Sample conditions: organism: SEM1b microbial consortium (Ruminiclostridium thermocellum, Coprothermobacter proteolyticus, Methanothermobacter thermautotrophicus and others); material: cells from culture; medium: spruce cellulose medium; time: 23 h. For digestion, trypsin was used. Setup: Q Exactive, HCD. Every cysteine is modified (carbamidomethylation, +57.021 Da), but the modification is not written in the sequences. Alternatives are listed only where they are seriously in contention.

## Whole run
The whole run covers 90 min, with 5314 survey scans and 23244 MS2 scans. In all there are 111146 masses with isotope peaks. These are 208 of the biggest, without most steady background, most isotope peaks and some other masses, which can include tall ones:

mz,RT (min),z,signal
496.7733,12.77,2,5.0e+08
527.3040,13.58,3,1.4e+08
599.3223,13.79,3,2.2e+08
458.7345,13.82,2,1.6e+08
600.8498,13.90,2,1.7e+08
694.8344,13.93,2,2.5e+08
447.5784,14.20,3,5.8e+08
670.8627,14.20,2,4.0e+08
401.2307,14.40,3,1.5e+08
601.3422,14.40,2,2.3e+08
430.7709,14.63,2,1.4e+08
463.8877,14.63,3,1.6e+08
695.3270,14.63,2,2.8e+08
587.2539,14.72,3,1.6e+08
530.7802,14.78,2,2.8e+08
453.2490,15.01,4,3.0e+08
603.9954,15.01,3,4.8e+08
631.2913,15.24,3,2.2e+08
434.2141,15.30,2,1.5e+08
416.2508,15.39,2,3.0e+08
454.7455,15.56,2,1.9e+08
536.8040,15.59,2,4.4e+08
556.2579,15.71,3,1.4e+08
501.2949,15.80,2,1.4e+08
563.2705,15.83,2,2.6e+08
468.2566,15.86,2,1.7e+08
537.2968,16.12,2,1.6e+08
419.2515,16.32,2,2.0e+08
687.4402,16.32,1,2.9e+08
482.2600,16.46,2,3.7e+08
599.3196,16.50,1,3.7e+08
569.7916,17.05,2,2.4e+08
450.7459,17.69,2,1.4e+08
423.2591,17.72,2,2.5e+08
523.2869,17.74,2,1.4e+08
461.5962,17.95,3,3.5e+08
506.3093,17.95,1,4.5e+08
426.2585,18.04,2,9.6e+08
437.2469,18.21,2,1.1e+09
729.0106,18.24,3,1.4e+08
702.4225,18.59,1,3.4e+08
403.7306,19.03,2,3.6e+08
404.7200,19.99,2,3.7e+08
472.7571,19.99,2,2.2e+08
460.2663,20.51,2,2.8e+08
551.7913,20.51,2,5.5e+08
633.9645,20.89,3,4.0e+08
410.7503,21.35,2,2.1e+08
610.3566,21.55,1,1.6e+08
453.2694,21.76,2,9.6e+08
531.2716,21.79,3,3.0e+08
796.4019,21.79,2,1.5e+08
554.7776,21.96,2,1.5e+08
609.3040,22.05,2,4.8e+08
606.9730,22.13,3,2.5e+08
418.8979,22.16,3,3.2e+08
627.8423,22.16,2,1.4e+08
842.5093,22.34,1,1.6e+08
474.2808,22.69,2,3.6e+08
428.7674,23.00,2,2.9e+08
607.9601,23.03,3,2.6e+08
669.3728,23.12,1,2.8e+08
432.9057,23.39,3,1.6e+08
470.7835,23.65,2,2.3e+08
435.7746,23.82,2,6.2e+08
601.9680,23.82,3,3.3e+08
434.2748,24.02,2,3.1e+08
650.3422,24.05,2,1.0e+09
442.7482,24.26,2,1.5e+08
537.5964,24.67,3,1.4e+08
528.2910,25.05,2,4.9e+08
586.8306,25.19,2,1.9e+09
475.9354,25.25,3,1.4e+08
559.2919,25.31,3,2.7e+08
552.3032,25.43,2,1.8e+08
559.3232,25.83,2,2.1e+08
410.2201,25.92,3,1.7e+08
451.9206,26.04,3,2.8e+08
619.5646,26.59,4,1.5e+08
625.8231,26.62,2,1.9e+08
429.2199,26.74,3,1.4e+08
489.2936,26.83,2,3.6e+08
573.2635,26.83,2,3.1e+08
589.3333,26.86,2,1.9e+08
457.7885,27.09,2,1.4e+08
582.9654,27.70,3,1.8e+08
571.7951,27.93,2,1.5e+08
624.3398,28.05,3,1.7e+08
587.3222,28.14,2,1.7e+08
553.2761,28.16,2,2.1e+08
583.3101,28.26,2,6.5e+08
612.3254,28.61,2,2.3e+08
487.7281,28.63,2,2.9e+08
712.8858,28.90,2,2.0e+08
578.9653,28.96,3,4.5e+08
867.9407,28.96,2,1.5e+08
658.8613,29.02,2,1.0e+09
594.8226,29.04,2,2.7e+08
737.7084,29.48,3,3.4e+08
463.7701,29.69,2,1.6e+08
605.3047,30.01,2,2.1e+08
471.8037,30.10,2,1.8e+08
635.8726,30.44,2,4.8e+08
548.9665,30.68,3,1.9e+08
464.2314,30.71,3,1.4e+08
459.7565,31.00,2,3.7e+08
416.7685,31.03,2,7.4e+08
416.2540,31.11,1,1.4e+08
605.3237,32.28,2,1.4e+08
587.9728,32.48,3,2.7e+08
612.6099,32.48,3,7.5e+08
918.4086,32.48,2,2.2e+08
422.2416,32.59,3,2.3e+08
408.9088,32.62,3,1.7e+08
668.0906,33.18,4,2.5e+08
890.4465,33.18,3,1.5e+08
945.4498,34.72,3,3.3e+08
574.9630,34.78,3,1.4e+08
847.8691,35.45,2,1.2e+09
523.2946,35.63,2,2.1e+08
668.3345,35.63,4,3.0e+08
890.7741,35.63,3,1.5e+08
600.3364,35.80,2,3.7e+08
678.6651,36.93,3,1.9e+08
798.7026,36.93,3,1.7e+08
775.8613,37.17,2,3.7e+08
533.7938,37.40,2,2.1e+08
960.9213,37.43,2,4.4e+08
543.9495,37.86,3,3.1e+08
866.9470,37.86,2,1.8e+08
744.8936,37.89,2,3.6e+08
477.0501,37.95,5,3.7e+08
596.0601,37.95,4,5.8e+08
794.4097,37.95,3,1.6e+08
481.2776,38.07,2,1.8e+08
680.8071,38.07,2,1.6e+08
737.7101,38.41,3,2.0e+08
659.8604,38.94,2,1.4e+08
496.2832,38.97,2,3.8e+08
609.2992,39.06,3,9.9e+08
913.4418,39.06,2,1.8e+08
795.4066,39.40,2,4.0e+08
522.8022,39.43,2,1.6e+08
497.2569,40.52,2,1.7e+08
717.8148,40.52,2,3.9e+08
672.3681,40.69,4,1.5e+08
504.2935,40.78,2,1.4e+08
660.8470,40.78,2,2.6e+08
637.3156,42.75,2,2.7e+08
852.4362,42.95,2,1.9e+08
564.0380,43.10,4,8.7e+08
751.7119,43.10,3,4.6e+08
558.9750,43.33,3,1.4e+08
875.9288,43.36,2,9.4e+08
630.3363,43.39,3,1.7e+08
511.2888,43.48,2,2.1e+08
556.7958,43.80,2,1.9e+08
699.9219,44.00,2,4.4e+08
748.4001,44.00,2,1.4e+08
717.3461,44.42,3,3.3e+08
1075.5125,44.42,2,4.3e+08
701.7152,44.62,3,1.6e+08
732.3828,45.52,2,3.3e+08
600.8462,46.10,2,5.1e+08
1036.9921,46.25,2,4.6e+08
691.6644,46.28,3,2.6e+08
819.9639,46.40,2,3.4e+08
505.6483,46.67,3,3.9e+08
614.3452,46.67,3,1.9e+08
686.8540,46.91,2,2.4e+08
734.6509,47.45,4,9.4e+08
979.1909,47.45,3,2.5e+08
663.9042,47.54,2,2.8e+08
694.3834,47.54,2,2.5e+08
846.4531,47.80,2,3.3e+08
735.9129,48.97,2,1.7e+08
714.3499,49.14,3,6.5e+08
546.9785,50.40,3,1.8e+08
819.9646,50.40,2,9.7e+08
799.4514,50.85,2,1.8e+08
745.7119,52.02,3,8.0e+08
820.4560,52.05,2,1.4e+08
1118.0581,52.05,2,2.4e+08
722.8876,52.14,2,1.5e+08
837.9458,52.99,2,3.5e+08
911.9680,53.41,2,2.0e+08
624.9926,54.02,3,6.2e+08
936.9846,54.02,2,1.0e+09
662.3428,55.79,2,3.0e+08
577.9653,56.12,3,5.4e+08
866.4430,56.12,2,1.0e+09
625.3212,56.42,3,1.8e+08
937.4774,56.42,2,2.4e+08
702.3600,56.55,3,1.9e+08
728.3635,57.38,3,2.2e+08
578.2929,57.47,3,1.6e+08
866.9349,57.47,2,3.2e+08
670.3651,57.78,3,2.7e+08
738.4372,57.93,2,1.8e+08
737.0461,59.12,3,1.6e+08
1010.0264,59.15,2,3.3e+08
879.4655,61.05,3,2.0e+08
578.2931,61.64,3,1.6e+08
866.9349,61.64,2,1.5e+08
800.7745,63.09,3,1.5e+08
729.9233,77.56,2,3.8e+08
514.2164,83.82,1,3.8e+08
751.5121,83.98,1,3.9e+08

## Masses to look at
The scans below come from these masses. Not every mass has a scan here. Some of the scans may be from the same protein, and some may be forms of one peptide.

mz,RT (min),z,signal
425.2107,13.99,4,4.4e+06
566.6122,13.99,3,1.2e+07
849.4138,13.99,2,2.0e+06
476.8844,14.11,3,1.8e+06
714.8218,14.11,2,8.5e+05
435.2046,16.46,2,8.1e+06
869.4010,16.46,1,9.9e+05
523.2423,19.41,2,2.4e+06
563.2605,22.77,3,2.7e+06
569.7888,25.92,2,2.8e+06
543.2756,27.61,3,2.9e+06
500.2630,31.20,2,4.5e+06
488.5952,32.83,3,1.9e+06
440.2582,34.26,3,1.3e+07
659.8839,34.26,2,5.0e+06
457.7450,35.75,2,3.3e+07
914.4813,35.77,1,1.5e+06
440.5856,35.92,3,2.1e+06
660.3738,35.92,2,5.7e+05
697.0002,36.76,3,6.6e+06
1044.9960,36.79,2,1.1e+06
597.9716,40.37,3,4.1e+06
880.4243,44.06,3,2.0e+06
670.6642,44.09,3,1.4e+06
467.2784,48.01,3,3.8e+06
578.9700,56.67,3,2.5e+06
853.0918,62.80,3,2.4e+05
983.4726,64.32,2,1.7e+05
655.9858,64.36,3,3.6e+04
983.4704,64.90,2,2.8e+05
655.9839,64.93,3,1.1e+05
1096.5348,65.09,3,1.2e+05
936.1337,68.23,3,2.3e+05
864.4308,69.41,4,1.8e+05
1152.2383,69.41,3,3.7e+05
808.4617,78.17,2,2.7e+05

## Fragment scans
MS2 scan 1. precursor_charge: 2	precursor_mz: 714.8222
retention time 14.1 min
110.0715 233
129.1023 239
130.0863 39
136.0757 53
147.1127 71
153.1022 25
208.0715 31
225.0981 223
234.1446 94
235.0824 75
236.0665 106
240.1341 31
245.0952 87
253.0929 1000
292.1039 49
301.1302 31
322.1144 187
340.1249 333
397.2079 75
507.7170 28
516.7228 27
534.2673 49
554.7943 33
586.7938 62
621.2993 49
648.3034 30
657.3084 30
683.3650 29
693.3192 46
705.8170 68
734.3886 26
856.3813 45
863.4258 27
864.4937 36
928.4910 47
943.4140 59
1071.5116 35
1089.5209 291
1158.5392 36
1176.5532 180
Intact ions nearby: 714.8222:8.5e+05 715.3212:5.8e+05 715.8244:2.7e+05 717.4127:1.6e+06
Plausible peptides:
- DHSPEELSHYSK, probability 99%
From: Glycine--tRNA ligase (glyQS, F4LW59, Tepidanaerobacter acetatoxydans)
Fragment annotation:
- b2, 253.09
- b3, 340.12
- y9, 1089.52
- y1-H2O, 129.10
- immonium H, 110.07
- a2, 225.10
- b3-H2O, 322.11
- y10, 1176.55
- y2, 234.14
- b2-H2O, 235.08
- y3, 397.21
- y1, 147.11
- parent-H2O++, 705.82
- immonium Y, 136.08
- y4, 534.27
- y5, 621.30
- int PEELSH, 693.32
- y1-NH3, 130.09
- y10-H2O, 1158.54
- y9-H2O, 1071.51
- int HY, 301.13
- y11-H2O++, 648.30
- y11++, 657.31
- b9-H2O++, 507.72
- y7, 863.43
- b9++, 516.72
- y6, 734.39

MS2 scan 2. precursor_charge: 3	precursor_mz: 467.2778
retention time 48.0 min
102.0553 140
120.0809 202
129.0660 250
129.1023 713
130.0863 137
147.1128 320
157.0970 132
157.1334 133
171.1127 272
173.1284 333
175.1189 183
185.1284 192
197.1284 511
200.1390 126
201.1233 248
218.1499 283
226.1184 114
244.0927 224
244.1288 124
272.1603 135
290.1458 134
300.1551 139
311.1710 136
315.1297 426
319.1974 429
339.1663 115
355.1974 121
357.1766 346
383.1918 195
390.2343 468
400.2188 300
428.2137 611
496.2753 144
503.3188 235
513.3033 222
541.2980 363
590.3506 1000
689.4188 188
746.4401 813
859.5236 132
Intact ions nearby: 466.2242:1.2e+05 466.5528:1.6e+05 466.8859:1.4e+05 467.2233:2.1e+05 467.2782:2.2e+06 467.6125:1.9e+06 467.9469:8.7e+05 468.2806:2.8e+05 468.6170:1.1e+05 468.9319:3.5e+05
Plausible peptides: unknown

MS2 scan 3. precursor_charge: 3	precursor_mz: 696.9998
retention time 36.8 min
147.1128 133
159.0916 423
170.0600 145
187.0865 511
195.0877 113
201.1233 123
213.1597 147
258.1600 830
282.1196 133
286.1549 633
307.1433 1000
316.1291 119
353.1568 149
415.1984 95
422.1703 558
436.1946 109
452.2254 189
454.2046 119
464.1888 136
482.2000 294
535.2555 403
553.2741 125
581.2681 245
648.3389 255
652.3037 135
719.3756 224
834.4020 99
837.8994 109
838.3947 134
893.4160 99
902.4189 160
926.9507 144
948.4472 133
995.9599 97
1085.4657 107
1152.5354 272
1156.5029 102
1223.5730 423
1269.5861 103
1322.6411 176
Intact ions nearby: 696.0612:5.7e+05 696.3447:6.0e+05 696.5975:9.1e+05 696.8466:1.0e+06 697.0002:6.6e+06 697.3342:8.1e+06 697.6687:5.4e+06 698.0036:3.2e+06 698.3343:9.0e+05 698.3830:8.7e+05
Plausible peptides:
- VWEASGHVAGFNDALIDCK, probability 98%
From: Glycine--tRNA ligase (glyQS, F4LW59, Tepidanaerobacter acetatoxydans)
Fragment annotation:
- y2, 307.14
- a2, 258.16
- b2, 286.15
- y3, 422.17
- immonium W, 159.09
- y11, 1223.57
- y4, 535.26
- y10, 1152.54
- y5, 648.34
- y6, 719.38
- y12, 1322.64
- y17++, 902.42
- int ASGH, 353.16
- y16++ isotope, 838.39
- y1, 147.11
- int SGH, 282.12
- y8, 948.45
- int WE, 316.13
- int GH, 195.09
- y16++, 837.90
- y17-H2O++, 893.42
- y7, 834.40
- b3, 415.20

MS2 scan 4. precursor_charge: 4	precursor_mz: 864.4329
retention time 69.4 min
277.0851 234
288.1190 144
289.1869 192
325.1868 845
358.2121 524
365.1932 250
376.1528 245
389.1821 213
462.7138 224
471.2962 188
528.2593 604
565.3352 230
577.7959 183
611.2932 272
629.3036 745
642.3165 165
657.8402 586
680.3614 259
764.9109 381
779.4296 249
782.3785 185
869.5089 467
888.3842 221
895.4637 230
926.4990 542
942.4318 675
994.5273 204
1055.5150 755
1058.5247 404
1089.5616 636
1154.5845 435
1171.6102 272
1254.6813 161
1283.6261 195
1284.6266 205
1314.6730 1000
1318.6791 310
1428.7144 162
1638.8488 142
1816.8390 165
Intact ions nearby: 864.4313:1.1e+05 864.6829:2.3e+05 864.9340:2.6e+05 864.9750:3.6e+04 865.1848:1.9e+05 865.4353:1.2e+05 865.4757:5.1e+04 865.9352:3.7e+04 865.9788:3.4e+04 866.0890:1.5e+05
Plausible peptides:
- HGAVYTPSELVEM[Oxidation]VTGEPLNPQYFVDYLAAK, probability 99%
From: Metal-dependent carboxypeptidase (ctaQ, B5Y9R3, Coprothermobacter proteolyticus)
Fragment annotation:
- y11, 1314.67
- int PLN, 325.19
- b10, 1055.52
- b6, 629.30
- b9, 942.43
- y9, 1089.56
- b5, 528.26
- y11++, 657.84
- y8, 926.50
- b11, 1154.58
- b6-H2O, 611.29
- y6, 680.36
- b4, 365.19
- y7, 779.43
- int VEM[Oxidation], 376.15
- int EM[Oxidation], 277.09
- y5, 565.34
- b9-H2O++, 462.71
- int PQY, 389.18
- b12 isotope, 1284.63
- b12, 1283.63
- y3, 289.19
- b11++, 577.80
- b17, 1816.84
- b12++, 642.32
- y12, 1428.71
- int TGE, 288.12
- y14, 1638.85

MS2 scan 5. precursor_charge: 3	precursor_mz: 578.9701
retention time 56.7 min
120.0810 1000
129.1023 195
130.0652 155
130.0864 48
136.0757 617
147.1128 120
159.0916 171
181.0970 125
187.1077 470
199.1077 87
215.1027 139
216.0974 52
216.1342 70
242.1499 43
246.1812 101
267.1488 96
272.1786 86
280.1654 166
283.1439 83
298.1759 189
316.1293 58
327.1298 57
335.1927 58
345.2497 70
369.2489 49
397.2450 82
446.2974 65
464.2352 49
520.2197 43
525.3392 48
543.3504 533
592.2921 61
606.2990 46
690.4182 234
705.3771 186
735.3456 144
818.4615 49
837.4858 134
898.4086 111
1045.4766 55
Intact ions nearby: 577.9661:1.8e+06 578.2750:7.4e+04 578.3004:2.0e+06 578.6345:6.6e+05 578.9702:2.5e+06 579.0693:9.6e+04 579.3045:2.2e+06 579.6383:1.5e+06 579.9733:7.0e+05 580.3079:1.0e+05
Plausible peptides:
- SKGFWEYFFPTVVK, probability 99%
From: Metal-dependent carboxypeptidase (ctaQ, B5Y9R3, Coprothermobacter proteolyticus)
Fragment annotation:
- immonium F, 120.08
- immonium Y, 136.08
- y5, 543.35
- y6, 690.42
- y1-H2O, 129.10
- int PTV, 298.18
- immonium W, 159.09
- int PTV-H2O, 280.17
- b6, 735.35
- y7, 837.49
- y1, 147.11
- b7, 898.41
- y2, 246.18
- b2-NH3, 199.11
- y5++, 272.18
- int PTVV, 397.25
- b2, 216.13
- y3, 345.25
- y4, 446.30
- int WE, 316.13
- b8, 1045.48
- y1-NH3, 130.09
- y5-H2O, 525.34
- b5, 606.30
- int GFWE, 520.22
Looks chimeric with: DVESQINQILQETSK, 3+, precursor 577.96. Ions: b2 215.10, y3 335.19, y4 464.24, y5 592.29, y6 705.38, y7 818.46

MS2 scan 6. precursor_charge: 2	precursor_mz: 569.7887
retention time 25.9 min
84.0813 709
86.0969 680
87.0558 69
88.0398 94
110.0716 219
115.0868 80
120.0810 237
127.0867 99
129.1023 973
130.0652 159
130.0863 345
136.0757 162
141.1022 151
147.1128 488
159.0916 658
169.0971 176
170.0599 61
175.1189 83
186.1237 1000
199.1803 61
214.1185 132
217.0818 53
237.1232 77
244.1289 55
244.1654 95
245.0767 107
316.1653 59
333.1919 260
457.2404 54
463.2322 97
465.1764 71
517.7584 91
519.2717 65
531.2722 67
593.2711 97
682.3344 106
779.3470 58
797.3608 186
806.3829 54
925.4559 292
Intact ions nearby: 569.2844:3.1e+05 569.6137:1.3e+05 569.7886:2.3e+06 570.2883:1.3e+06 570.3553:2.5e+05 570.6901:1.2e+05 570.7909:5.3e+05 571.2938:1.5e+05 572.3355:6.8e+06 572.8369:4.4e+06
Plausible peptides:
- NVKDYWWK, probability 99%
From: Glycine--tRNA ligase (glyQS, F4LW59, Tepidanaerobacter acetatoxydans)
Fragment annotation:
- a2, 186.12
- y1-H2O, 129.10
- immonium K-NH3, 84.08
- immonium W, 159.09
- y1, 147.11
- y1-NH3, 130.09
- y6, 925.46
- y2, 333.19
- y5, 797.36
- immonium Y, 136.08
- b2, 214.12
- y4, 682.33
- int KDYW, 593.27
- y6++, 463.23
- immonium D, 88.04
- int DYW, 465.18
- a1, 87.06
- y3, 519.27
- y2-NH3, 316.17
- y5-H2O, 779.35
- int KD, 244.13
- b4, 457.24
- b6, 806.38

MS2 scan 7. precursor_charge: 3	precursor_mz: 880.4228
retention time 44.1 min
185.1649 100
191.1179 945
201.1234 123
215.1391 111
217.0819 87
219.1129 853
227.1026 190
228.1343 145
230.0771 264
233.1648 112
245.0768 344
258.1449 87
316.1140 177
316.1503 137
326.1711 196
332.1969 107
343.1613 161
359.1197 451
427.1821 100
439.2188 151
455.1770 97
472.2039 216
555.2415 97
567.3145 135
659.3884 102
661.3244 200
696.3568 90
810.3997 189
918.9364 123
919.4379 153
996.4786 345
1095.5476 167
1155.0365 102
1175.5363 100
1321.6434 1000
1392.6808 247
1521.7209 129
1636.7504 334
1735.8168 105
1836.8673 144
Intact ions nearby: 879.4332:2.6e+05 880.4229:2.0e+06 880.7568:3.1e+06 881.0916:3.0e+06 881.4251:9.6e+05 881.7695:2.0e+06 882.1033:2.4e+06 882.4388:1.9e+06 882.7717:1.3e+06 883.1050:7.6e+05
Plausible peptides:
- AFINDEITVDEAPEVWNEKYEK, probability 99%
From: Metal-dependent carboxypeptidase (ctaQ, B5Y9R3, Coprothermobacter proteolyticus)
Fragment annotation:
- y10, 1321.64
- a2, 191.12
- b2, 219.11
- int NDE, 359.12
- y7, 996.48
- int DE, 245.08
- y13, 1636.75
- int ND, 230.08
- y11, 1392.68
- int INDE, 472.20
- y10++, 661.32
- int PEV, 326.17
- int PE, 227.10
- y6, 810.40
- int DEA, 316.11
- y8, 1095.55
- int IND, 343.16
- y15++ isotope, 919.44
- y3, 439.22
- int IN, 228.13
- y15, 1836.87
- int TVD, 316.15
- y4, 567.31
- y12, 1521.72
- int TV, 201.12
- y15++, 918.94
- int IT, 215.14
- b3, 332.20
- y14, 1735.82
- int EAPE, 427.18
- y5, 696.36
- int DE-CO, 217.08
- y2-H2O, 258.14

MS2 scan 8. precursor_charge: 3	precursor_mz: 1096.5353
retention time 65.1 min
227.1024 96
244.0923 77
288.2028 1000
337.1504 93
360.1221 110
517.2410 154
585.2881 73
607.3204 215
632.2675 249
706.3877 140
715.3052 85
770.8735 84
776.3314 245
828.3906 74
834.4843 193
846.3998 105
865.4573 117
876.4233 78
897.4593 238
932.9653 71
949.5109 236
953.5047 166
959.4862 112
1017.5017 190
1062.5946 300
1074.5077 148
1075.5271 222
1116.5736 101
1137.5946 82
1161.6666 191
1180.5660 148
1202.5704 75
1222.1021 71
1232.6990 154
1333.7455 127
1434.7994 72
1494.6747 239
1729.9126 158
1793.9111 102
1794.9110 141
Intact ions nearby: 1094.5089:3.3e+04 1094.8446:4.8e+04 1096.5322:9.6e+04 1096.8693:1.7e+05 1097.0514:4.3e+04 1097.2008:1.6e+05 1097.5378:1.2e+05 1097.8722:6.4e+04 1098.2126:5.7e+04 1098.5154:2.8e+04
Plausible peptides:
- [Gln->pyro-Glu]-QNKYDTLLDQYEPDM[Oxidation]TTAVLDKVFGDLR, probability 99%
From: Metal-dependent carboxypeptidase (ctaQ, B5Y9R3, Coprothermobacter proteolyticus)
Fragment annotation:
- y2, 288.20
- y9, 1062.59
- b5, 632.27
- b12, 1494.67
- y16++, 897.46
- y8, 949.51
- y5, 607.32
- y7, 834.48
- y10, 1161.67
- y16-CH4SO, 1729.91
- y11, 1232.70
- b4, 517.24
- b9, 1074.51
- y16 isotope, 1794.91
- y6, 706.39
- y12, 1333.75
- y16-CH4SO++, 865.46
- b8, 959.49
- int PDM[Oxidation], 360.12
- b7, 846.40
- y16, 1793.91
- int EP, 227.10
- b3-NH3, 337.15
- b6-H2O, 715.31
- int DQ, 244.09
- b10, 1202.57
- b7-H2O, 828.39
- y13, 1434.80

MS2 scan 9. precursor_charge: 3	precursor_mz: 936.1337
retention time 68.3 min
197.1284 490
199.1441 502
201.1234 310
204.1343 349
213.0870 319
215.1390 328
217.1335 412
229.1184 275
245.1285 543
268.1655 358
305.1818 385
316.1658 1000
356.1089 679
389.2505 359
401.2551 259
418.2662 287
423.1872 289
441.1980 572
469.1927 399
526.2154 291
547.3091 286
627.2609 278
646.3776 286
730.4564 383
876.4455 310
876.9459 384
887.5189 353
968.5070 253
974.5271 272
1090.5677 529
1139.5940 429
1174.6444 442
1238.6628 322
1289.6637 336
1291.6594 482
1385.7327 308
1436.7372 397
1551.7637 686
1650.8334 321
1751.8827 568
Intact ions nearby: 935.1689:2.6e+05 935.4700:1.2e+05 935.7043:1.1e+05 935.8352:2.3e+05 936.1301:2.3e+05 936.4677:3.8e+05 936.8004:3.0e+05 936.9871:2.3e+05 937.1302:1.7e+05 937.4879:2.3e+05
Plausible peptides:
- [Gln->pyro-Glu]-QDEIGTPFAVTIDFDSLEDNKVTIR, probability 99%
From: Glycine--tRNA ligase (glyQS, F4LW59, Tepidanaerobacter acetatoxydans)
Fragment annotation:
- int PFA, 316.17
- y13, 1551.76
- b3, 356.11
- a4, 441.20
- y19++, 1090.57
- y10, 1174.64
- b4, 469.19
- y12, 1436.74
- y6, 730.46
- y3, 389.25
- y11, 1289.66
- b5, 526.22
- b6, 627.26
- y8, 974.53
- y17++, 968.51

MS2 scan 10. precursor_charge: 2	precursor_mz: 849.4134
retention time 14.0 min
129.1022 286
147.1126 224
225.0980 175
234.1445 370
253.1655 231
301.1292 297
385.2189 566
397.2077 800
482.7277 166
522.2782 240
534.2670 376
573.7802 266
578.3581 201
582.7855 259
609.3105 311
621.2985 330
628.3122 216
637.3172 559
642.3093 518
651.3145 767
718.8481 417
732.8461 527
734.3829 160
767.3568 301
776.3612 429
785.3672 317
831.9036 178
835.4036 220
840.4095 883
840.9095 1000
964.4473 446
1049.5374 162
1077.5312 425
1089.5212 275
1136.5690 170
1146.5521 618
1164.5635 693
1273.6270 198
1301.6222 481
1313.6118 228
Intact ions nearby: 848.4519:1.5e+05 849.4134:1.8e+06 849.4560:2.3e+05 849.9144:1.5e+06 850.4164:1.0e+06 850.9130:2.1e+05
Compared with scan 1, this peptide measures about 269.18 Da heavier. Shared peaks include scan 1's y1, y2, y3, y4, y5, y6 and y9. Moved by the same mass, divided by the ion's charge: that scan's b2 to 522.28 (b4 here), b3 to 609.31 (b5 here), b9++ to 651.31 (b11++ here).
Plausible peptides:
- LRDHSPEELSHYSK, probability 90%
From: Glycine--tRNA ligase (glyQS, F4LW59, Tepidanaerobacter acetatoxydans)
Fragment annotation:
- parent-NH3++, 840.91
- parent-H2O++, 840.41
- y3, 397.21
- b11++, 651.31
- b10, 1164.56
- b10-H2O, 1146.55
- b3, 385.22
- b12++, 732.85
- b11-H2O++, 642.31
- b11, 1301.62
- b8, 964.45
- b13++, 776.36
- b9, 1077.53
- y4, 534.27
- y2, 234.14
- y5, 621.30
- b5, 609.31
- b13-H2O++, 767.36
- int HY, 301.13
- y1-H2O, 129.10
- y9, 1089.52
- b10-H2O++, 573.78
- b10++, 582.79
- b4, 522.28
- b2-NH3, 253.17
- y11, 1313.61
- y1, 147.11
- b7, 835.40
- a11, 1273.63
- int HS, 225.10
- a10, 1136.57
- b8++, 482.73
- a9, 1049.54
- y6, 734.38

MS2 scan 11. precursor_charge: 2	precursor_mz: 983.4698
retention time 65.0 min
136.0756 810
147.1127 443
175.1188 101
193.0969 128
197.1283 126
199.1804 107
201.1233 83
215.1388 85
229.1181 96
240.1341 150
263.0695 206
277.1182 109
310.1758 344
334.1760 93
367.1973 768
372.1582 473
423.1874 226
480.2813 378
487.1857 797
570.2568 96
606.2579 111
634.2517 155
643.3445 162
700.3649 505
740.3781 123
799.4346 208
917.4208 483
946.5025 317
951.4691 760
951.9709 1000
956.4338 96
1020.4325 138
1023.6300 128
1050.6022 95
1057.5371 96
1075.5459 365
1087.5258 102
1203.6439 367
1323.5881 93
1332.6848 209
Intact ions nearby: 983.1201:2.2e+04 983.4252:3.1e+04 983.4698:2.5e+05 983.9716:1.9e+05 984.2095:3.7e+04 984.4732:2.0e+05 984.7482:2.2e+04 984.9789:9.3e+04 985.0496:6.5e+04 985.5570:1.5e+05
Plausible peptides:
- [Gln->pyro-Glu]-QIM[Oxidation]DFEKEFVGYLGYK, probability 99%
From: Metal-dependent carboxypeptidase (ctaQ, B5Y9R3, Coprothermobacter proteolyticus)
Fragment annotation:
- parent-CH4SO++ isotope, 951.97
- immonium Y, 136.08
- b4, 487.19
- y3, 367.20
- parent-CH4SO++, 951.47
- y6, 700.36
- b3, 372.16
- y1, 147.11
- y4, 480.28
- y10, 1203.64
- y9, 1075.55
- y2, 310.18
- y8, 946.50
- b4-CH4SO, 423.19
- y11, 1332.68
- y7, 799.43
- int M[Oxidation]D, 263.07
- y5, 643.34
- b5, 634.25
- b8, 1020.43
- a2, 197.13
- y12++, 740.38
- a5, 606.26
- int FE, 277.12
- b5-CH4SO, 570.26
- y9-H2O, 1057.54
- b8-CH4SO, 956.43
- int GYL, 334.18
- b11, 1323.59

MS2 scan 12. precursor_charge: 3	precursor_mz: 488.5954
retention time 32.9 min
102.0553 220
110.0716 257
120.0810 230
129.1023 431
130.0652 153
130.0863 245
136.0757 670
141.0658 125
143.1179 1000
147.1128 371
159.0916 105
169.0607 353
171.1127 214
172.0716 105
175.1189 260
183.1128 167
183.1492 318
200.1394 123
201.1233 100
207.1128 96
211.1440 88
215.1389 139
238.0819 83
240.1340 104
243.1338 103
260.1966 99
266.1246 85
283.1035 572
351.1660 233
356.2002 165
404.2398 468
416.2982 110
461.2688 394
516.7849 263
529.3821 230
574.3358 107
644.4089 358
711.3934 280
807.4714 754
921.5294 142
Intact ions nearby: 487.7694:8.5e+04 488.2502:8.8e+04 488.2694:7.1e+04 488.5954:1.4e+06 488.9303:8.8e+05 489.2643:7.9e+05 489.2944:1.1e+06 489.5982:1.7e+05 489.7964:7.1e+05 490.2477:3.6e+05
Plausible peptides:
- EGNLEPIHQWLK, probability 90%
From: Metal-dependent carboxypeptidase (ctaQ, B5Y9R3, Coprothermobacter proteolyticus)
Fragment annotation:
- b3-H2O, 283.10
- y1-H2O, 129.10
- y7++, 461.27
- y1, 147.11
- b2-H2O, 169.06
- y5, 711.39
- y8-H2O++, 516.78
- immonium H, 110.07
- y1-NH3, 130.09
- a1, 102.06
- y5++, 356.20
- y7, 921.53
- y4, 574.34
- immonium W, 159.09
- y2, 260.20

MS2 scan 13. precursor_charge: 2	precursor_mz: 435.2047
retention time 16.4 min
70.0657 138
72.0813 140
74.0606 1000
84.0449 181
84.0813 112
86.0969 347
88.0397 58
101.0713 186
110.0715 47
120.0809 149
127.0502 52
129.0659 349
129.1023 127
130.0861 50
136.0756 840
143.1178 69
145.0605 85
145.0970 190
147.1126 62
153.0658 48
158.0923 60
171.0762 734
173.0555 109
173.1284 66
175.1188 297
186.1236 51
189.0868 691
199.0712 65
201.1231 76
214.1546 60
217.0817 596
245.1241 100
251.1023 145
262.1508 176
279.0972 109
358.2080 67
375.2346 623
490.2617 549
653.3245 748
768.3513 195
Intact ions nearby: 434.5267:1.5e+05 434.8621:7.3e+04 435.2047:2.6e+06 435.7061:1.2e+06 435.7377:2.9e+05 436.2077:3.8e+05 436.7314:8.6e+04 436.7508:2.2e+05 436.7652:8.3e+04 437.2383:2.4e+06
Plausible peptides:
- TDYDLSR, probability 99%
From: Glycine--tRNA ligase (glyQS, F4LW59, Tepidanaerobacter acetatoxydans)
Fragment annotation:
- a1, 74.06
- immonium Y, 136.08
- y5, 653.32
- a2, 189.09
- y3, 375.23
- b2, 217.08
- y4, 490.26
- immonium L/I, 86.10
- y1, 175.12
- y6, 768.35
- y2, 262.15
- int DY-CO, 251.10
- int DY, 279.10
- y2-NH3, 245.12
- int LS, 201.12
- y3-NH3, 358.21
- int LS-CO, 173.13
- b2-H2O, 199.07
- y1-NH3, 158.09
- immonium D, 88.04

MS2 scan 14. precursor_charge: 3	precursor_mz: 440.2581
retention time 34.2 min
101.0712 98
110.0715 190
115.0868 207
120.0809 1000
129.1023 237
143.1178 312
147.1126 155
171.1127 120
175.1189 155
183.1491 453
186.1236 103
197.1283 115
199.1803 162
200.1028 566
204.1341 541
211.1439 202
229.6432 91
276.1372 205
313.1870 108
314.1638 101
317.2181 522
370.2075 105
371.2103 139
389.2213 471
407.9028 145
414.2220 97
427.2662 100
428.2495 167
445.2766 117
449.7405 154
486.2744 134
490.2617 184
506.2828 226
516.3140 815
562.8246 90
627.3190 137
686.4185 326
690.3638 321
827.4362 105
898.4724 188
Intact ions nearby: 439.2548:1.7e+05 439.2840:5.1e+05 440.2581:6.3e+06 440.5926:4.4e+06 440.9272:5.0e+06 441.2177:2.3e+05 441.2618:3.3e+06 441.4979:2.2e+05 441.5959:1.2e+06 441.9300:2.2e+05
Plausible peptides:
- M[Oxidation]KLPFGIAQIGK, probability 99%
From: Glycine--tRNA ligase (glyQS, F4LW59, Tepidanaerobacter acetatoxydans)
Fragment annotation:
- immonium F, 120.08
- y5, 516.31
- int AQ, 200.10
- y2, 204.13
- y3, 317.22
- b3, 389.22
- int LP-CO, 183.15
- y7, 686.42
- b6, 690.36
- int GI-CO, 143.12
- y1-H2O, 129.10
- b2, 276.14
- int LP, 211.14
- y4-NH3, 428.25
- y1, 147.11
- b3-H2O, 371.21
- b4, 486.27
- int GI, 171.11
- y4, 445.28
- int IAQ, 313.19
- int GIAQ, 370.21
- y2-H2O, 186.12
- y4-H2O, 427.27
- immonium Q, 101.07
Looks chimeric with: VPIIASLHSLDR, 3+, precursor 440.93. Ions: y1 175.12, b2 197.13, y4 490.26, y5 627.32, y7 827.44, y8 898.47

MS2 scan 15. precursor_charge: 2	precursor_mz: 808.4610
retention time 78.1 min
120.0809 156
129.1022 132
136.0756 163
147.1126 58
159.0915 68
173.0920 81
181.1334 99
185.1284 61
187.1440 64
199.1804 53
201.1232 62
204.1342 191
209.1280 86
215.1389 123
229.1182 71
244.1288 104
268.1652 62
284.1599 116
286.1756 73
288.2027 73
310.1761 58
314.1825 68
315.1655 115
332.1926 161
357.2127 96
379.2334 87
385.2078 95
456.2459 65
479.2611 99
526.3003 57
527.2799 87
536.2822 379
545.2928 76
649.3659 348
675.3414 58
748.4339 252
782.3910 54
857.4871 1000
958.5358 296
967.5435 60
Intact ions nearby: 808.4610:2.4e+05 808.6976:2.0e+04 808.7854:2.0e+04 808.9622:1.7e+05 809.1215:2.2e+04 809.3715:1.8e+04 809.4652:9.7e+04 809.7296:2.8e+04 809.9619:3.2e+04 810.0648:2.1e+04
Plausible peptides: none found

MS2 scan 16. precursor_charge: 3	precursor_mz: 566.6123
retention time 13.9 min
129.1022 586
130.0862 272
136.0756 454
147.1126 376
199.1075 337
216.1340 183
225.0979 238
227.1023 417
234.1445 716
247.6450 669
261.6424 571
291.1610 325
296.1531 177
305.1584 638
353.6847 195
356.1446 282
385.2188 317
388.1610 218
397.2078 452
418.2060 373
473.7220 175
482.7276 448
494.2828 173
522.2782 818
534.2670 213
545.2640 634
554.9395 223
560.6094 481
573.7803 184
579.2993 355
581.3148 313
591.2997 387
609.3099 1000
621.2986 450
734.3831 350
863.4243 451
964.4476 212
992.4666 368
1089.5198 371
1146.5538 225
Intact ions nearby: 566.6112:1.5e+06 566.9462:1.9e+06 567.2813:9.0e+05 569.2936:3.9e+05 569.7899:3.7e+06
The same neutral mass as scan 10, in a different charge state and at about the same time. Shared peaks include that scan's b8++, y1, y2, y3, y4, y5, y6 and y9.
Plausible peptides:
- LRDHSPEELSHYSK, probability 99%
From: Glycine--tRNA ligase (glyQS, F4LW59, Tepidanaerobacter acetatoxydans)
Fragment annotation:
- b5, 609.31
- b4, 522.28
- y2, 234.14
- b5++, 305.16
- y9++, 545.26
- y1-H2O, 129.10
- b4++, 261.64
- parent-H2O+++, 560.61
- immonium Y, 136.08
- y3, 397.21
- y7, 863.42
- y5, 621.30
- b8++, 482.73
- int PE, 227.10
- b5-H2O, 591.30
- y1, 147.11
- b7++, 418.21
- y9, 1089.52
- y8, 992.47
- y6, 734.38
- y3++, 199.11
- b3, 385.22
- a5, 581.31
- int PEE, 356.14
- y1-NH3, 130.09
- int HS, 225.10
- b10-H2O, 1146.55
- int SHY, 388.16
- y4, 534.27
- b8, 964.45
- b6++, 353.68
- b10-H2O++, 573.78
- y2-H2O, 216.13
- b5-H2O++, 296.15
- b8-H2O++, 473.72
- a4, 494.28

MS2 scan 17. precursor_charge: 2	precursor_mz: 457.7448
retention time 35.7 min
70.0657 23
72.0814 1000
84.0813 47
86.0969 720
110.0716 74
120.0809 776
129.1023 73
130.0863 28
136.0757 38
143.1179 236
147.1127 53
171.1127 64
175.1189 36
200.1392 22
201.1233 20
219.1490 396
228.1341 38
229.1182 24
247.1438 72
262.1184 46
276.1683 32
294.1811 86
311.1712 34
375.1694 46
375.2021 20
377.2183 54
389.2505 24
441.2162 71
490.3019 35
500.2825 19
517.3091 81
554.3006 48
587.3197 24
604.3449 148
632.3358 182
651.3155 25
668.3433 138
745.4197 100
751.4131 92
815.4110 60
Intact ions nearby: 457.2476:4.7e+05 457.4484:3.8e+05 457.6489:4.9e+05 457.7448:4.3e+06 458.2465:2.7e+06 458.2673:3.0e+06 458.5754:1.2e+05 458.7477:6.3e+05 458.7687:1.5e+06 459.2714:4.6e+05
Plausible peptides:
- VFNLM[Oxidation]FK, probability 99%
From: Glycine--tRNA ligase (glyQS, F4LW59, Tepidanaerobacter acetatoxydans)
Fragment annotation:
- immonium V, 72.08
- immonium F, 120.08
- immonium L/I, 86.10
- a2, 219.15
- y5-CH4SO, 604.34
- y5, 668.34
- y6-CH4SO, 751.41
- y2, 294.18
- y1-H2O, 129.10
- b2, 247.14
- y3, 441.22
- y6, 815.41
- y3-CH4SO, 377.22
- y1, 147.11
- y4, 554.30
- immonium K-NH3, 84.08
- int FN, 262.12
- int NLM[Oxidation], 375.17
- int NL, 228.13
- y4-CH4SO, 490.30
- y2-H2O, 276.17
- y1-NH3, 130.09
- y5-NH3, 651.32
- int NL-CO, 200.14
- int FNL, 375.20

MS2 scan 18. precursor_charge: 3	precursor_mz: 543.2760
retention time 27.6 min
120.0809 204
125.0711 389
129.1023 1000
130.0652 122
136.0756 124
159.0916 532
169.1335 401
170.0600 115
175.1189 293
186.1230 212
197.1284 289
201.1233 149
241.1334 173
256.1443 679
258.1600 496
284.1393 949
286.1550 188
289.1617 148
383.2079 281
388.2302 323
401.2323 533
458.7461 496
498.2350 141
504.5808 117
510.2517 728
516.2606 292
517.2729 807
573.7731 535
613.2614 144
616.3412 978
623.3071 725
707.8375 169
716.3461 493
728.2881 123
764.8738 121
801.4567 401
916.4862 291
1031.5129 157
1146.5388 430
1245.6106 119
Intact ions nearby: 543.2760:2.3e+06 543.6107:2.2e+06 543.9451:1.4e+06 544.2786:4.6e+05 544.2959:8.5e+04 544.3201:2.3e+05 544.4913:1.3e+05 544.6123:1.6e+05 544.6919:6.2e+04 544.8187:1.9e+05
Plausible peptides:
- DDVVGLDSAILM[Oxidation]HPK selected as M+2, probability 30%
From: Glycine--tRNA ligase (glyQS, F4LW59, Tepidanaerobacter acetatoxydans), if the peptide is right
Fragment annotation:
- y1-H2O, 129.10
- y4-H2O, 510.25
- b12, 1245.61

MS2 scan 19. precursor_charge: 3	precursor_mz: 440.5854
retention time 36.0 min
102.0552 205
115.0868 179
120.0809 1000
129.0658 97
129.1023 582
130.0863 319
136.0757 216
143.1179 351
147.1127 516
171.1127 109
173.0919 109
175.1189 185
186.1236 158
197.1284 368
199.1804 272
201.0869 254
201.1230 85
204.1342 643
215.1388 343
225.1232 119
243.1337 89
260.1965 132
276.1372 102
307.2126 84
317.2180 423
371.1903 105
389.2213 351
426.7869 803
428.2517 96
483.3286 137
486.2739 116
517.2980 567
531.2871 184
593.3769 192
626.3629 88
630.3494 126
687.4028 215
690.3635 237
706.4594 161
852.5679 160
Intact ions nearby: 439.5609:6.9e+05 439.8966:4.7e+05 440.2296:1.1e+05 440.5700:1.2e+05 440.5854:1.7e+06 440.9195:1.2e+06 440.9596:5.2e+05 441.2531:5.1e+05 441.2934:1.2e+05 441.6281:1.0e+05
Relative to scan 14, the neutral mass is about 0.98 Da heavier. Shared peaks include that scan's b2, b3, b4, b6, y1, y2 and y3. Shifted by that mass: that scan's y5 to 517.30, y7 to 687.40.
Plausible peptides:
- M[Oxidation]KLPFGIAQ[Deamidated]IGK, probability 98%
From: Glycine--tRNA ligase (glyQS, F4LW59, Tepidanaerobacter acetatoxydans)
Fragment annotation:
- immonium F, 120.08
- y2, 204.13
- y1-H2O, 129.10
- y5, 517.30
- y1, 147.11
- y3, 317.22
- int GI-CO, 143.12
- b3, 389.22
- int Q[Deamidated]I-CO, 215.14
- y1-NH3, 130.09
- int AQ[Deamidated], 201.09
- b6, 690.36
- y7, 687.40
- y2-H2O, 186.12
- b4, 486.27
- int GI, 171.11
- int AQ[Deamidated]-CO, 173.09
- int GIAQ[Deamidated], 371.19
- b2, 276.14
- y4-H2O, 428.25
- int Q[Deamidated]I, 243.13
- b6-CH4SO, 626.36

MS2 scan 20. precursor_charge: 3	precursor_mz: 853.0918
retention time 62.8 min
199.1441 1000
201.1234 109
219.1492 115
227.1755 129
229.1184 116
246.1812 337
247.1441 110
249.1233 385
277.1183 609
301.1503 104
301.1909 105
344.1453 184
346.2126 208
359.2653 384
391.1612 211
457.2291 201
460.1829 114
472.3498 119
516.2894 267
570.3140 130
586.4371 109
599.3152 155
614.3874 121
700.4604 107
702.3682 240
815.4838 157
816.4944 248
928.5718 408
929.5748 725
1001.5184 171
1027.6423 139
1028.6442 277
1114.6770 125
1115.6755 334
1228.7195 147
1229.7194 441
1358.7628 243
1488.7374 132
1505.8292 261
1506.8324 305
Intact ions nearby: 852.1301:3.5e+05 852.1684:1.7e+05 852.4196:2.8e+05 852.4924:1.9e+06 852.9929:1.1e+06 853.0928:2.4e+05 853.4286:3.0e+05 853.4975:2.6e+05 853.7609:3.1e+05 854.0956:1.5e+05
Plausible peptides: not identified

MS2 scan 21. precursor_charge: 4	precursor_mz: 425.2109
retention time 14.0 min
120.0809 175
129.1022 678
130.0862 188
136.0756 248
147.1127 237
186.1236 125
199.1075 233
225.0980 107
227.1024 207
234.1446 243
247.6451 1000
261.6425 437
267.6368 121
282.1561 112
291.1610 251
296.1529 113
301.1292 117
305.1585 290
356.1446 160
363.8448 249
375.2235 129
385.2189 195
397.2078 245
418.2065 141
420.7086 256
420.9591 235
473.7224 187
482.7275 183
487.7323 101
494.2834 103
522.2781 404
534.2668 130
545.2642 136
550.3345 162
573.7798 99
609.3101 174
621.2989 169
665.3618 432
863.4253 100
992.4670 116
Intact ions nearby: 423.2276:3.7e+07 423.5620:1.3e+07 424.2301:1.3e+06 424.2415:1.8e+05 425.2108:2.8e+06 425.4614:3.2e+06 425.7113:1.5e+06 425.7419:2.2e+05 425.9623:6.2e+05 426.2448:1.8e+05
Same neutral mass as scan 16, in a different charge state and at about the same time. Shared peaks include that scan's y2, y3, y3++, y4, y5, y7, y8 and y9++.
Plausible peptides:
- LRDHSPEELSHYSK, probability 99%
From: Glycine--tRNA ligase (glyQS, F4LW59, Tepidanaerobacter acetatoxydans)
Fragment annotation:
- y1-H2O, 129.10
- b4++, 261.64
- b4, 522.28
- b5++, 305.16
- parent-H2O++++, 420.71
- y9+++, 363.84
- immonium Y, 136.08
- y3, 397.21
- y2, 234.14
- y1, 147.11
- parent-NH3++++, 420.96
- y3++, 199.11
- int PE, 227.10
- b3, 385.22
- y1-NH3, 130.09
- b8-H2O++, 473.72
- b8++, 482.73
- b5, 609.31
- y5, 621.30
- int PEE, 356.14
- b7++, 418.21
- y9++, 545.26
- y4, 534.27
- y4++, 267.64
- int HY, 301.13
- y8, 992.47
- b5-H2O++, 296.15
- int HS, 225.10
- a4, 494.28
- y8-H2O++, 487.73
- y7, 863.43
- b10-H2O++, 573.78

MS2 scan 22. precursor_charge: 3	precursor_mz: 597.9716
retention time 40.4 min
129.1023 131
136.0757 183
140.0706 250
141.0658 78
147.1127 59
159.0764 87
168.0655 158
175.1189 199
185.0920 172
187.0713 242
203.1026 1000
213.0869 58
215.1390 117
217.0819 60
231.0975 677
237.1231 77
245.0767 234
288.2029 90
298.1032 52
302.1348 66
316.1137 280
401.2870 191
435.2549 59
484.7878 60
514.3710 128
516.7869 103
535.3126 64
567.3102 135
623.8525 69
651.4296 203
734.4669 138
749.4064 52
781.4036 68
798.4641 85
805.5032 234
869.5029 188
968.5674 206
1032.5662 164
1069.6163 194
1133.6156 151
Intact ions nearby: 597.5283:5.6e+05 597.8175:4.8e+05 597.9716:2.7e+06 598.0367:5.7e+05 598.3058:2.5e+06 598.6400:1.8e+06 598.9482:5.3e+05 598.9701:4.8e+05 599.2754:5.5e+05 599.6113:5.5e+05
Plausible peptides:
- TEADELTYAM[Oxidation]HIIIR, probability 99%
From: Metal-dependent carboxypeptidase (ctaQ, B5Y9R3, Coprothermobacter proteolyticus)
Fragment annotation:
- a2, 203.10
- b2, 231.10
- int EAD, 316.11
- int AD, 187.07
- y7-CH4SO, 805.50
- int DE, 245.08
- y8-CH4SO, 968.57
- y5, 651.43
- y1, 175.12
- y9-CH4SO, 1069.62
- y3, 401.29
- y7, 869.50
- immonium Y, 136.08
- y8, 1032.57
- y9, 1133.62
- y6-CH4SO, 734.47
- y9++, 567.31
- y4, 514.37
- int LT, 215.14
- y8++, 516.79
- y2, 288.20
- int AD-CO, 159.08
- y6, 798.46
- y10++, 623.85
- y13++, 781.40
- b3, 302.13
- y9-CH4SO++, 535.31
- y8-CH4SO++, 484.79
- int DE-CO, 217.08
- y7++, 435.25
- b2-H2O, 213.09
- y13-CH4SO++, 749.41
- int EAD-H2O, 298.10

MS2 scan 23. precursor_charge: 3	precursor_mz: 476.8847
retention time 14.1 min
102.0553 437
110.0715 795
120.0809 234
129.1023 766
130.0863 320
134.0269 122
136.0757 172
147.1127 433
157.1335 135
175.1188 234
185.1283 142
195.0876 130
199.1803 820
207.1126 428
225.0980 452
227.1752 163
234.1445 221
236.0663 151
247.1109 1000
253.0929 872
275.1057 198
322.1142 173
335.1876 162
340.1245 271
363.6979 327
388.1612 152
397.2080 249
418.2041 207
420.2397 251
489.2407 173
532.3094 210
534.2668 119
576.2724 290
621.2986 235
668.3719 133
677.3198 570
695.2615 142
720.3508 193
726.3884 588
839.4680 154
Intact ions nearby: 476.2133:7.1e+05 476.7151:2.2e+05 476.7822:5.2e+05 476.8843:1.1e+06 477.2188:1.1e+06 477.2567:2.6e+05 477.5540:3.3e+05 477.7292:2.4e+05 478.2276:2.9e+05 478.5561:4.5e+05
The same neutral mass as scan 1, in a different charge state and at about the same time. Shared peaks include that scan's b2, b3, y1, y2, y3, y4 and y5.
Plausible peptides:
- DHSPEELSHYSK, probability 99%
From: Glycine--tRNA ligase (glyQS, F4LW59, Tepidanaerobacter acetatoxydans)
Fragment annotation:
- b2, 253.09
- immonium H, 110.07
- y1-H2O, 129.10
- a2, 225.10
- immonium E, 102.06
- y1, 147.11
- y1-NH3, 130.09
- b3, 340.12
- y3, 397.21
- y5, 621.30
- y2, 234.14
- b3-H2O, 322.11
- immonium Y, 136.08
- int SHY, 388.16
- b6, 695.26
- y4, 534.27

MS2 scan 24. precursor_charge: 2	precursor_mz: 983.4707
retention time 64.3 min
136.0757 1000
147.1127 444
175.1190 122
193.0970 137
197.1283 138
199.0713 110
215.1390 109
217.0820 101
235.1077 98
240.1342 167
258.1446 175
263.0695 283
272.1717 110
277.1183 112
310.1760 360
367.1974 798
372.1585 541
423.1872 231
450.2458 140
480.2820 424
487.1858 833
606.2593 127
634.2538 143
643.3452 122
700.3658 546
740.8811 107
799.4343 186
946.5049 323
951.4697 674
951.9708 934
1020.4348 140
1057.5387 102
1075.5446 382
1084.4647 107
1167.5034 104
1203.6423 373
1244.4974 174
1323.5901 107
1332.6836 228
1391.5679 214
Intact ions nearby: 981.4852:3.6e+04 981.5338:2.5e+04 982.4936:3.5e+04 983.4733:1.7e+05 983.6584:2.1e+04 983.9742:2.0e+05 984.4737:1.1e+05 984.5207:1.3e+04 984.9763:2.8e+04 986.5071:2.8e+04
The same precursor as scan 11. The peaks in common include scan 11's y4, y5, y6, y7, y8, y9, y10 and y11.
Plausible peptides:
- [Gln->pyro-Glu]-QIM[Oxidation]DFEKEFVGYLGYK, probability 99%
From: Metal-dependent carboxypeptidase (ctaQ, B5Y9R3, Coprothermobacter proteolyticus)
Fragment annotation:
- immonium Y, 136.08
- parent-CH4SO++ isotope, 951.97
- b4, 487.19
- y3, 367.20
- parent-CH4SO++, 951.47
- y6, 700.37
- b3, 372.16
- y1, 147.11
- y4, 480.28
- y9, 1075.54
- y10, 1203.64
- y2, 310.18
- y8, 946.50
- int M[Oxidation]D, 263.07
- b4-CH4SO, 423.19
- y11, 1332.68
- y7, 799.43
- int EK, 258.14
- int EK-H2O, 240.13
- b5, 634.25
- b8, 1020.43
- a2, 197.13
- a5, 606.26
- y5, 643.35
- int FE, 277.12
- b11, 1323.59
- b9, 1167.50
- y9-H2O, 1057.54

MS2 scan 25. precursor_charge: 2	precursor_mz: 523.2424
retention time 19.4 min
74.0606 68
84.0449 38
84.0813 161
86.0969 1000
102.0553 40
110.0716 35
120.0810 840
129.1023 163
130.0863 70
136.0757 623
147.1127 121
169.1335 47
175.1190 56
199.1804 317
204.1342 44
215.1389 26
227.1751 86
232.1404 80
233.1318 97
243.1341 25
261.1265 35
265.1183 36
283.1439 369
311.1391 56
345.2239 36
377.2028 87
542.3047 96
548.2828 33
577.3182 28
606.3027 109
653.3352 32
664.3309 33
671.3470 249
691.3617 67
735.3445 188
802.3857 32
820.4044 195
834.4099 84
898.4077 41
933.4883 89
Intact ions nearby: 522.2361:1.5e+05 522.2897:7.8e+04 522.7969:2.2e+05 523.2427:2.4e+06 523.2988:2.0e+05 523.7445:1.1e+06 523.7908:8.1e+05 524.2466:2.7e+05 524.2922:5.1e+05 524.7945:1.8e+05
Plausible peptides:
- FYENM[Oxidation]IGR, probability 99%
From: Metal-dependent carboxypeptidase (ctaQ, B5Y9R3, Coprothermobacter proteolyticus)
Fragment annotation:
- immonium L/I, 86.10
- immonium F, 120.08
- immonium Y, 136.08
- a2, 283.14
- y6-CH4SO, 671.35
- y6, 735.34
- y5, 606.30
- int M[Oxidation]I-CO, 233.13
- y5-CH4SO, 542.30
- y7-CH4SO, 834.41
- y2, 232.14
- b2, 311.14
- y1, 175.12
- y7, 898.41
- immonium E, 102.06
- immonium E-H2O, 84.04
- y3, 345.22
- int M[Oxidation]I, 261.13
Looks chimeric with: ILENSITEK, 2+, precursor 523.79. Ions: y1 147.11, b2 227.18, y3 377.20, y5 577.32, y6 691.36, y7 820.40, y8 933.49

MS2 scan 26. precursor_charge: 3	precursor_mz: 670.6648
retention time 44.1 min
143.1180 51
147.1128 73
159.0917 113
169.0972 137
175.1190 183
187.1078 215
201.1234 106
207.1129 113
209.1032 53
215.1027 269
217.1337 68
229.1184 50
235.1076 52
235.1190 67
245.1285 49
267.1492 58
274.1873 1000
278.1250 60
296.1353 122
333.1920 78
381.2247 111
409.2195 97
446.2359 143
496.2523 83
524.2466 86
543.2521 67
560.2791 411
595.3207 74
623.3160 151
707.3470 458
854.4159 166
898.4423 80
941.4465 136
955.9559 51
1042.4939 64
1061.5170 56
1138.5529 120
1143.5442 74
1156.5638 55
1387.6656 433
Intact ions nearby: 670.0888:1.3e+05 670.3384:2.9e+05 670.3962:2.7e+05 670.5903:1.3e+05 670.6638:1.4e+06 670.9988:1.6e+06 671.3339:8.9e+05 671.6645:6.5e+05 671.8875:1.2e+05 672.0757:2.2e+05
Plausible peptides:
- VDISAHPFTTSFFNGDVR, probability 99%
From: Metal-dependent carboxypeptidase (ctaQ, B5Y9R3, Coprothermobacter proteolyticus)
Fragment annotation:
- y2, 274.19
- y6, 707.35
- y12, 1387.67
- y5, 560.28
- b2, 215.10
- a2, 187.11
- y1, 175.12
- y7, 854.42
- b6, 623.32
- y4, 446.24
- y8, 941.45
- int SAH, 296.14
- b11-H2O, 1138.55
- int SF-CO, 207.11
- int IS, 201.12
- int ISAH, 409.22
- y16++, 898.44
- a6, 595.32
- y10, 1143.54
- int PF-CO, 217.13
- int HP, 235.12
- y5-NH3, 543.25
- y9, 1042.49
- int SAH-H2O, 278.13
- b11, 1156.56
- int AH, 209.10
- int SF, 235.11
- y17++, 955.96
- int DI, 229.12
- int PF, 245.13

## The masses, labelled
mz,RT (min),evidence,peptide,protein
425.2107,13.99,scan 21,LRDHSPEELSHYSK,glyQS
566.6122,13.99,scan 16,LRDHSPEELSHYSK,glyQS
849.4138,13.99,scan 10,LRDHSPEELSHYSK,glyQS
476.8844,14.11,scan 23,DHSPEELSHYSK,glyQS
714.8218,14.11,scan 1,DHSPEELSHYSK,glyQS
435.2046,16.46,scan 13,TDYDLSR,glyQS
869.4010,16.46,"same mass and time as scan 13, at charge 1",TDYDLSR,glyQS
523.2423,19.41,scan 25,FYENM[Oxidation]IGR,ctaQ
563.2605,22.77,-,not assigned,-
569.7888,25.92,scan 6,NVKDYWWK,glyQS
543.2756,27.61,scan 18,DDVVGLDSAILM[Oxidation]HPK selected as M+2 (only a guess),"glyQS, if the peptide is right"
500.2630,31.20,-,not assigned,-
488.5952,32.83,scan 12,EGNLEPIHQWLK,ctaQ
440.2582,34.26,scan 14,M[Oxidation]KLPFGIAQIGK,glyQS
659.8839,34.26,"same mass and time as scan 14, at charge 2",M[Oxidation]KLPFGIAQIGK,glyQS
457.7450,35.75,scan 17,VFNLM[Oxidation]FK,glyQS
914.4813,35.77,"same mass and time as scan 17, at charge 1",VFNLM[Oxidation]FK,glyQS
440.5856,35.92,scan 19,M[Oxidation]KLPFGIAQ[Deamidated]IGK,glyQS
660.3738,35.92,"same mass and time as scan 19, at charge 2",M[Oxidation]KLPFGIAQ[Deamidated]IGK,glyQS
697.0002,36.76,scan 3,VWEASGHVAGFNDALIDCK,glyQS
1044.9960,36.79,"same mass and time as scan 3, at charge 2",VWEASGHVAGFNDALIDCK,glyQS
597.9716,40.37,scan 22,TEADELTYAM[Oxidation]HIIIR,ctaQ
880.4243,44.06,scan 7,AFINDEITVDEAPEVWNEKYEK,ctaQ
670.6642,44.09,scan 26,VDISAHPFTTSFFNGDVR,ctaQ
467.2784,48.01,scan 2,not assigned,-
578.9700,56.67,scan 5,SKGFWEYFFPTVVK,ctaQ
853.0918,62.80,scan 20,not assigned,-
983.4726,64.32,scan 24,[Gln->pyro-Glu]-QIM[Oxidation]DFEKEFVGYLGYK,ctaQ
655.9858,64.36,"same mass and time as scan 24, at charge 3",[Gln->pyro-Glu]-QIM[Oxidation]DFEKEFVGYLGYK,ctaQ
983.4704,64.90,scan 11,[Gln->pyro-Glu]-QIM[Oxidation]DFEKEFVGYLGYK,ctaQ
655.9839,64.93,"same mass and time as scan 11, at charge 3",[Gln->pyro-Glu]-QIM[Oxidation]DFEKEFVGYLGYK,ctaQ
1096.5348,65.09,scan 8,[Gln->pyro-Glu]-QNKYDTLLDQYEPDM[Oxidation]TTAVLDKVFGDLR,ctaQ
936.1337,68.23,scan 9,[Gln->pyro-Glu]-QDEIGTPFAVTIDFDSLEDNKVTIR,glyQS
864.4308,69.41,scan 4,HGAVYTPSELVEM[Oxidation]VTGEPLNPQYFVDYLAAK,ctaQ
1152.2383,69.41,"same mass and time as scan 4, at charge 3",HGAVYTPSELVEM[Oxidation]VTGEPLNPQYFVDYLAAK,ctaQ
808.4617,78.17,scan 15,not assigned,-

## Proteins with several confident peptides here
- Scans 1, 3, 6, 9, 10, 13, 14, 16, 17, 19, 21 and 23: 8 peptides of Glycine--tRNA ligase (glyQS, F4LW59, Tepidanaerobacter acetatoxydans). These scans cover residues 48-55, 77-95, 147-153, 189-200, 259-272, 295-301 and 411-435 of its 460 residues. Scan 18 may belong here too.
- Scans 4, 5, 7, 8, 11, 12, 22, 24, 25 and 26: 9 peptides of Metal-dependent carboxypeptidase (ctaQ, B5Y9R3, Coprothermobacter proteolyticus). These scans cover residues 128-171, 222-239, 293-314, 341-355, 361-382, 438-449 and 455-485 of its 493 residues.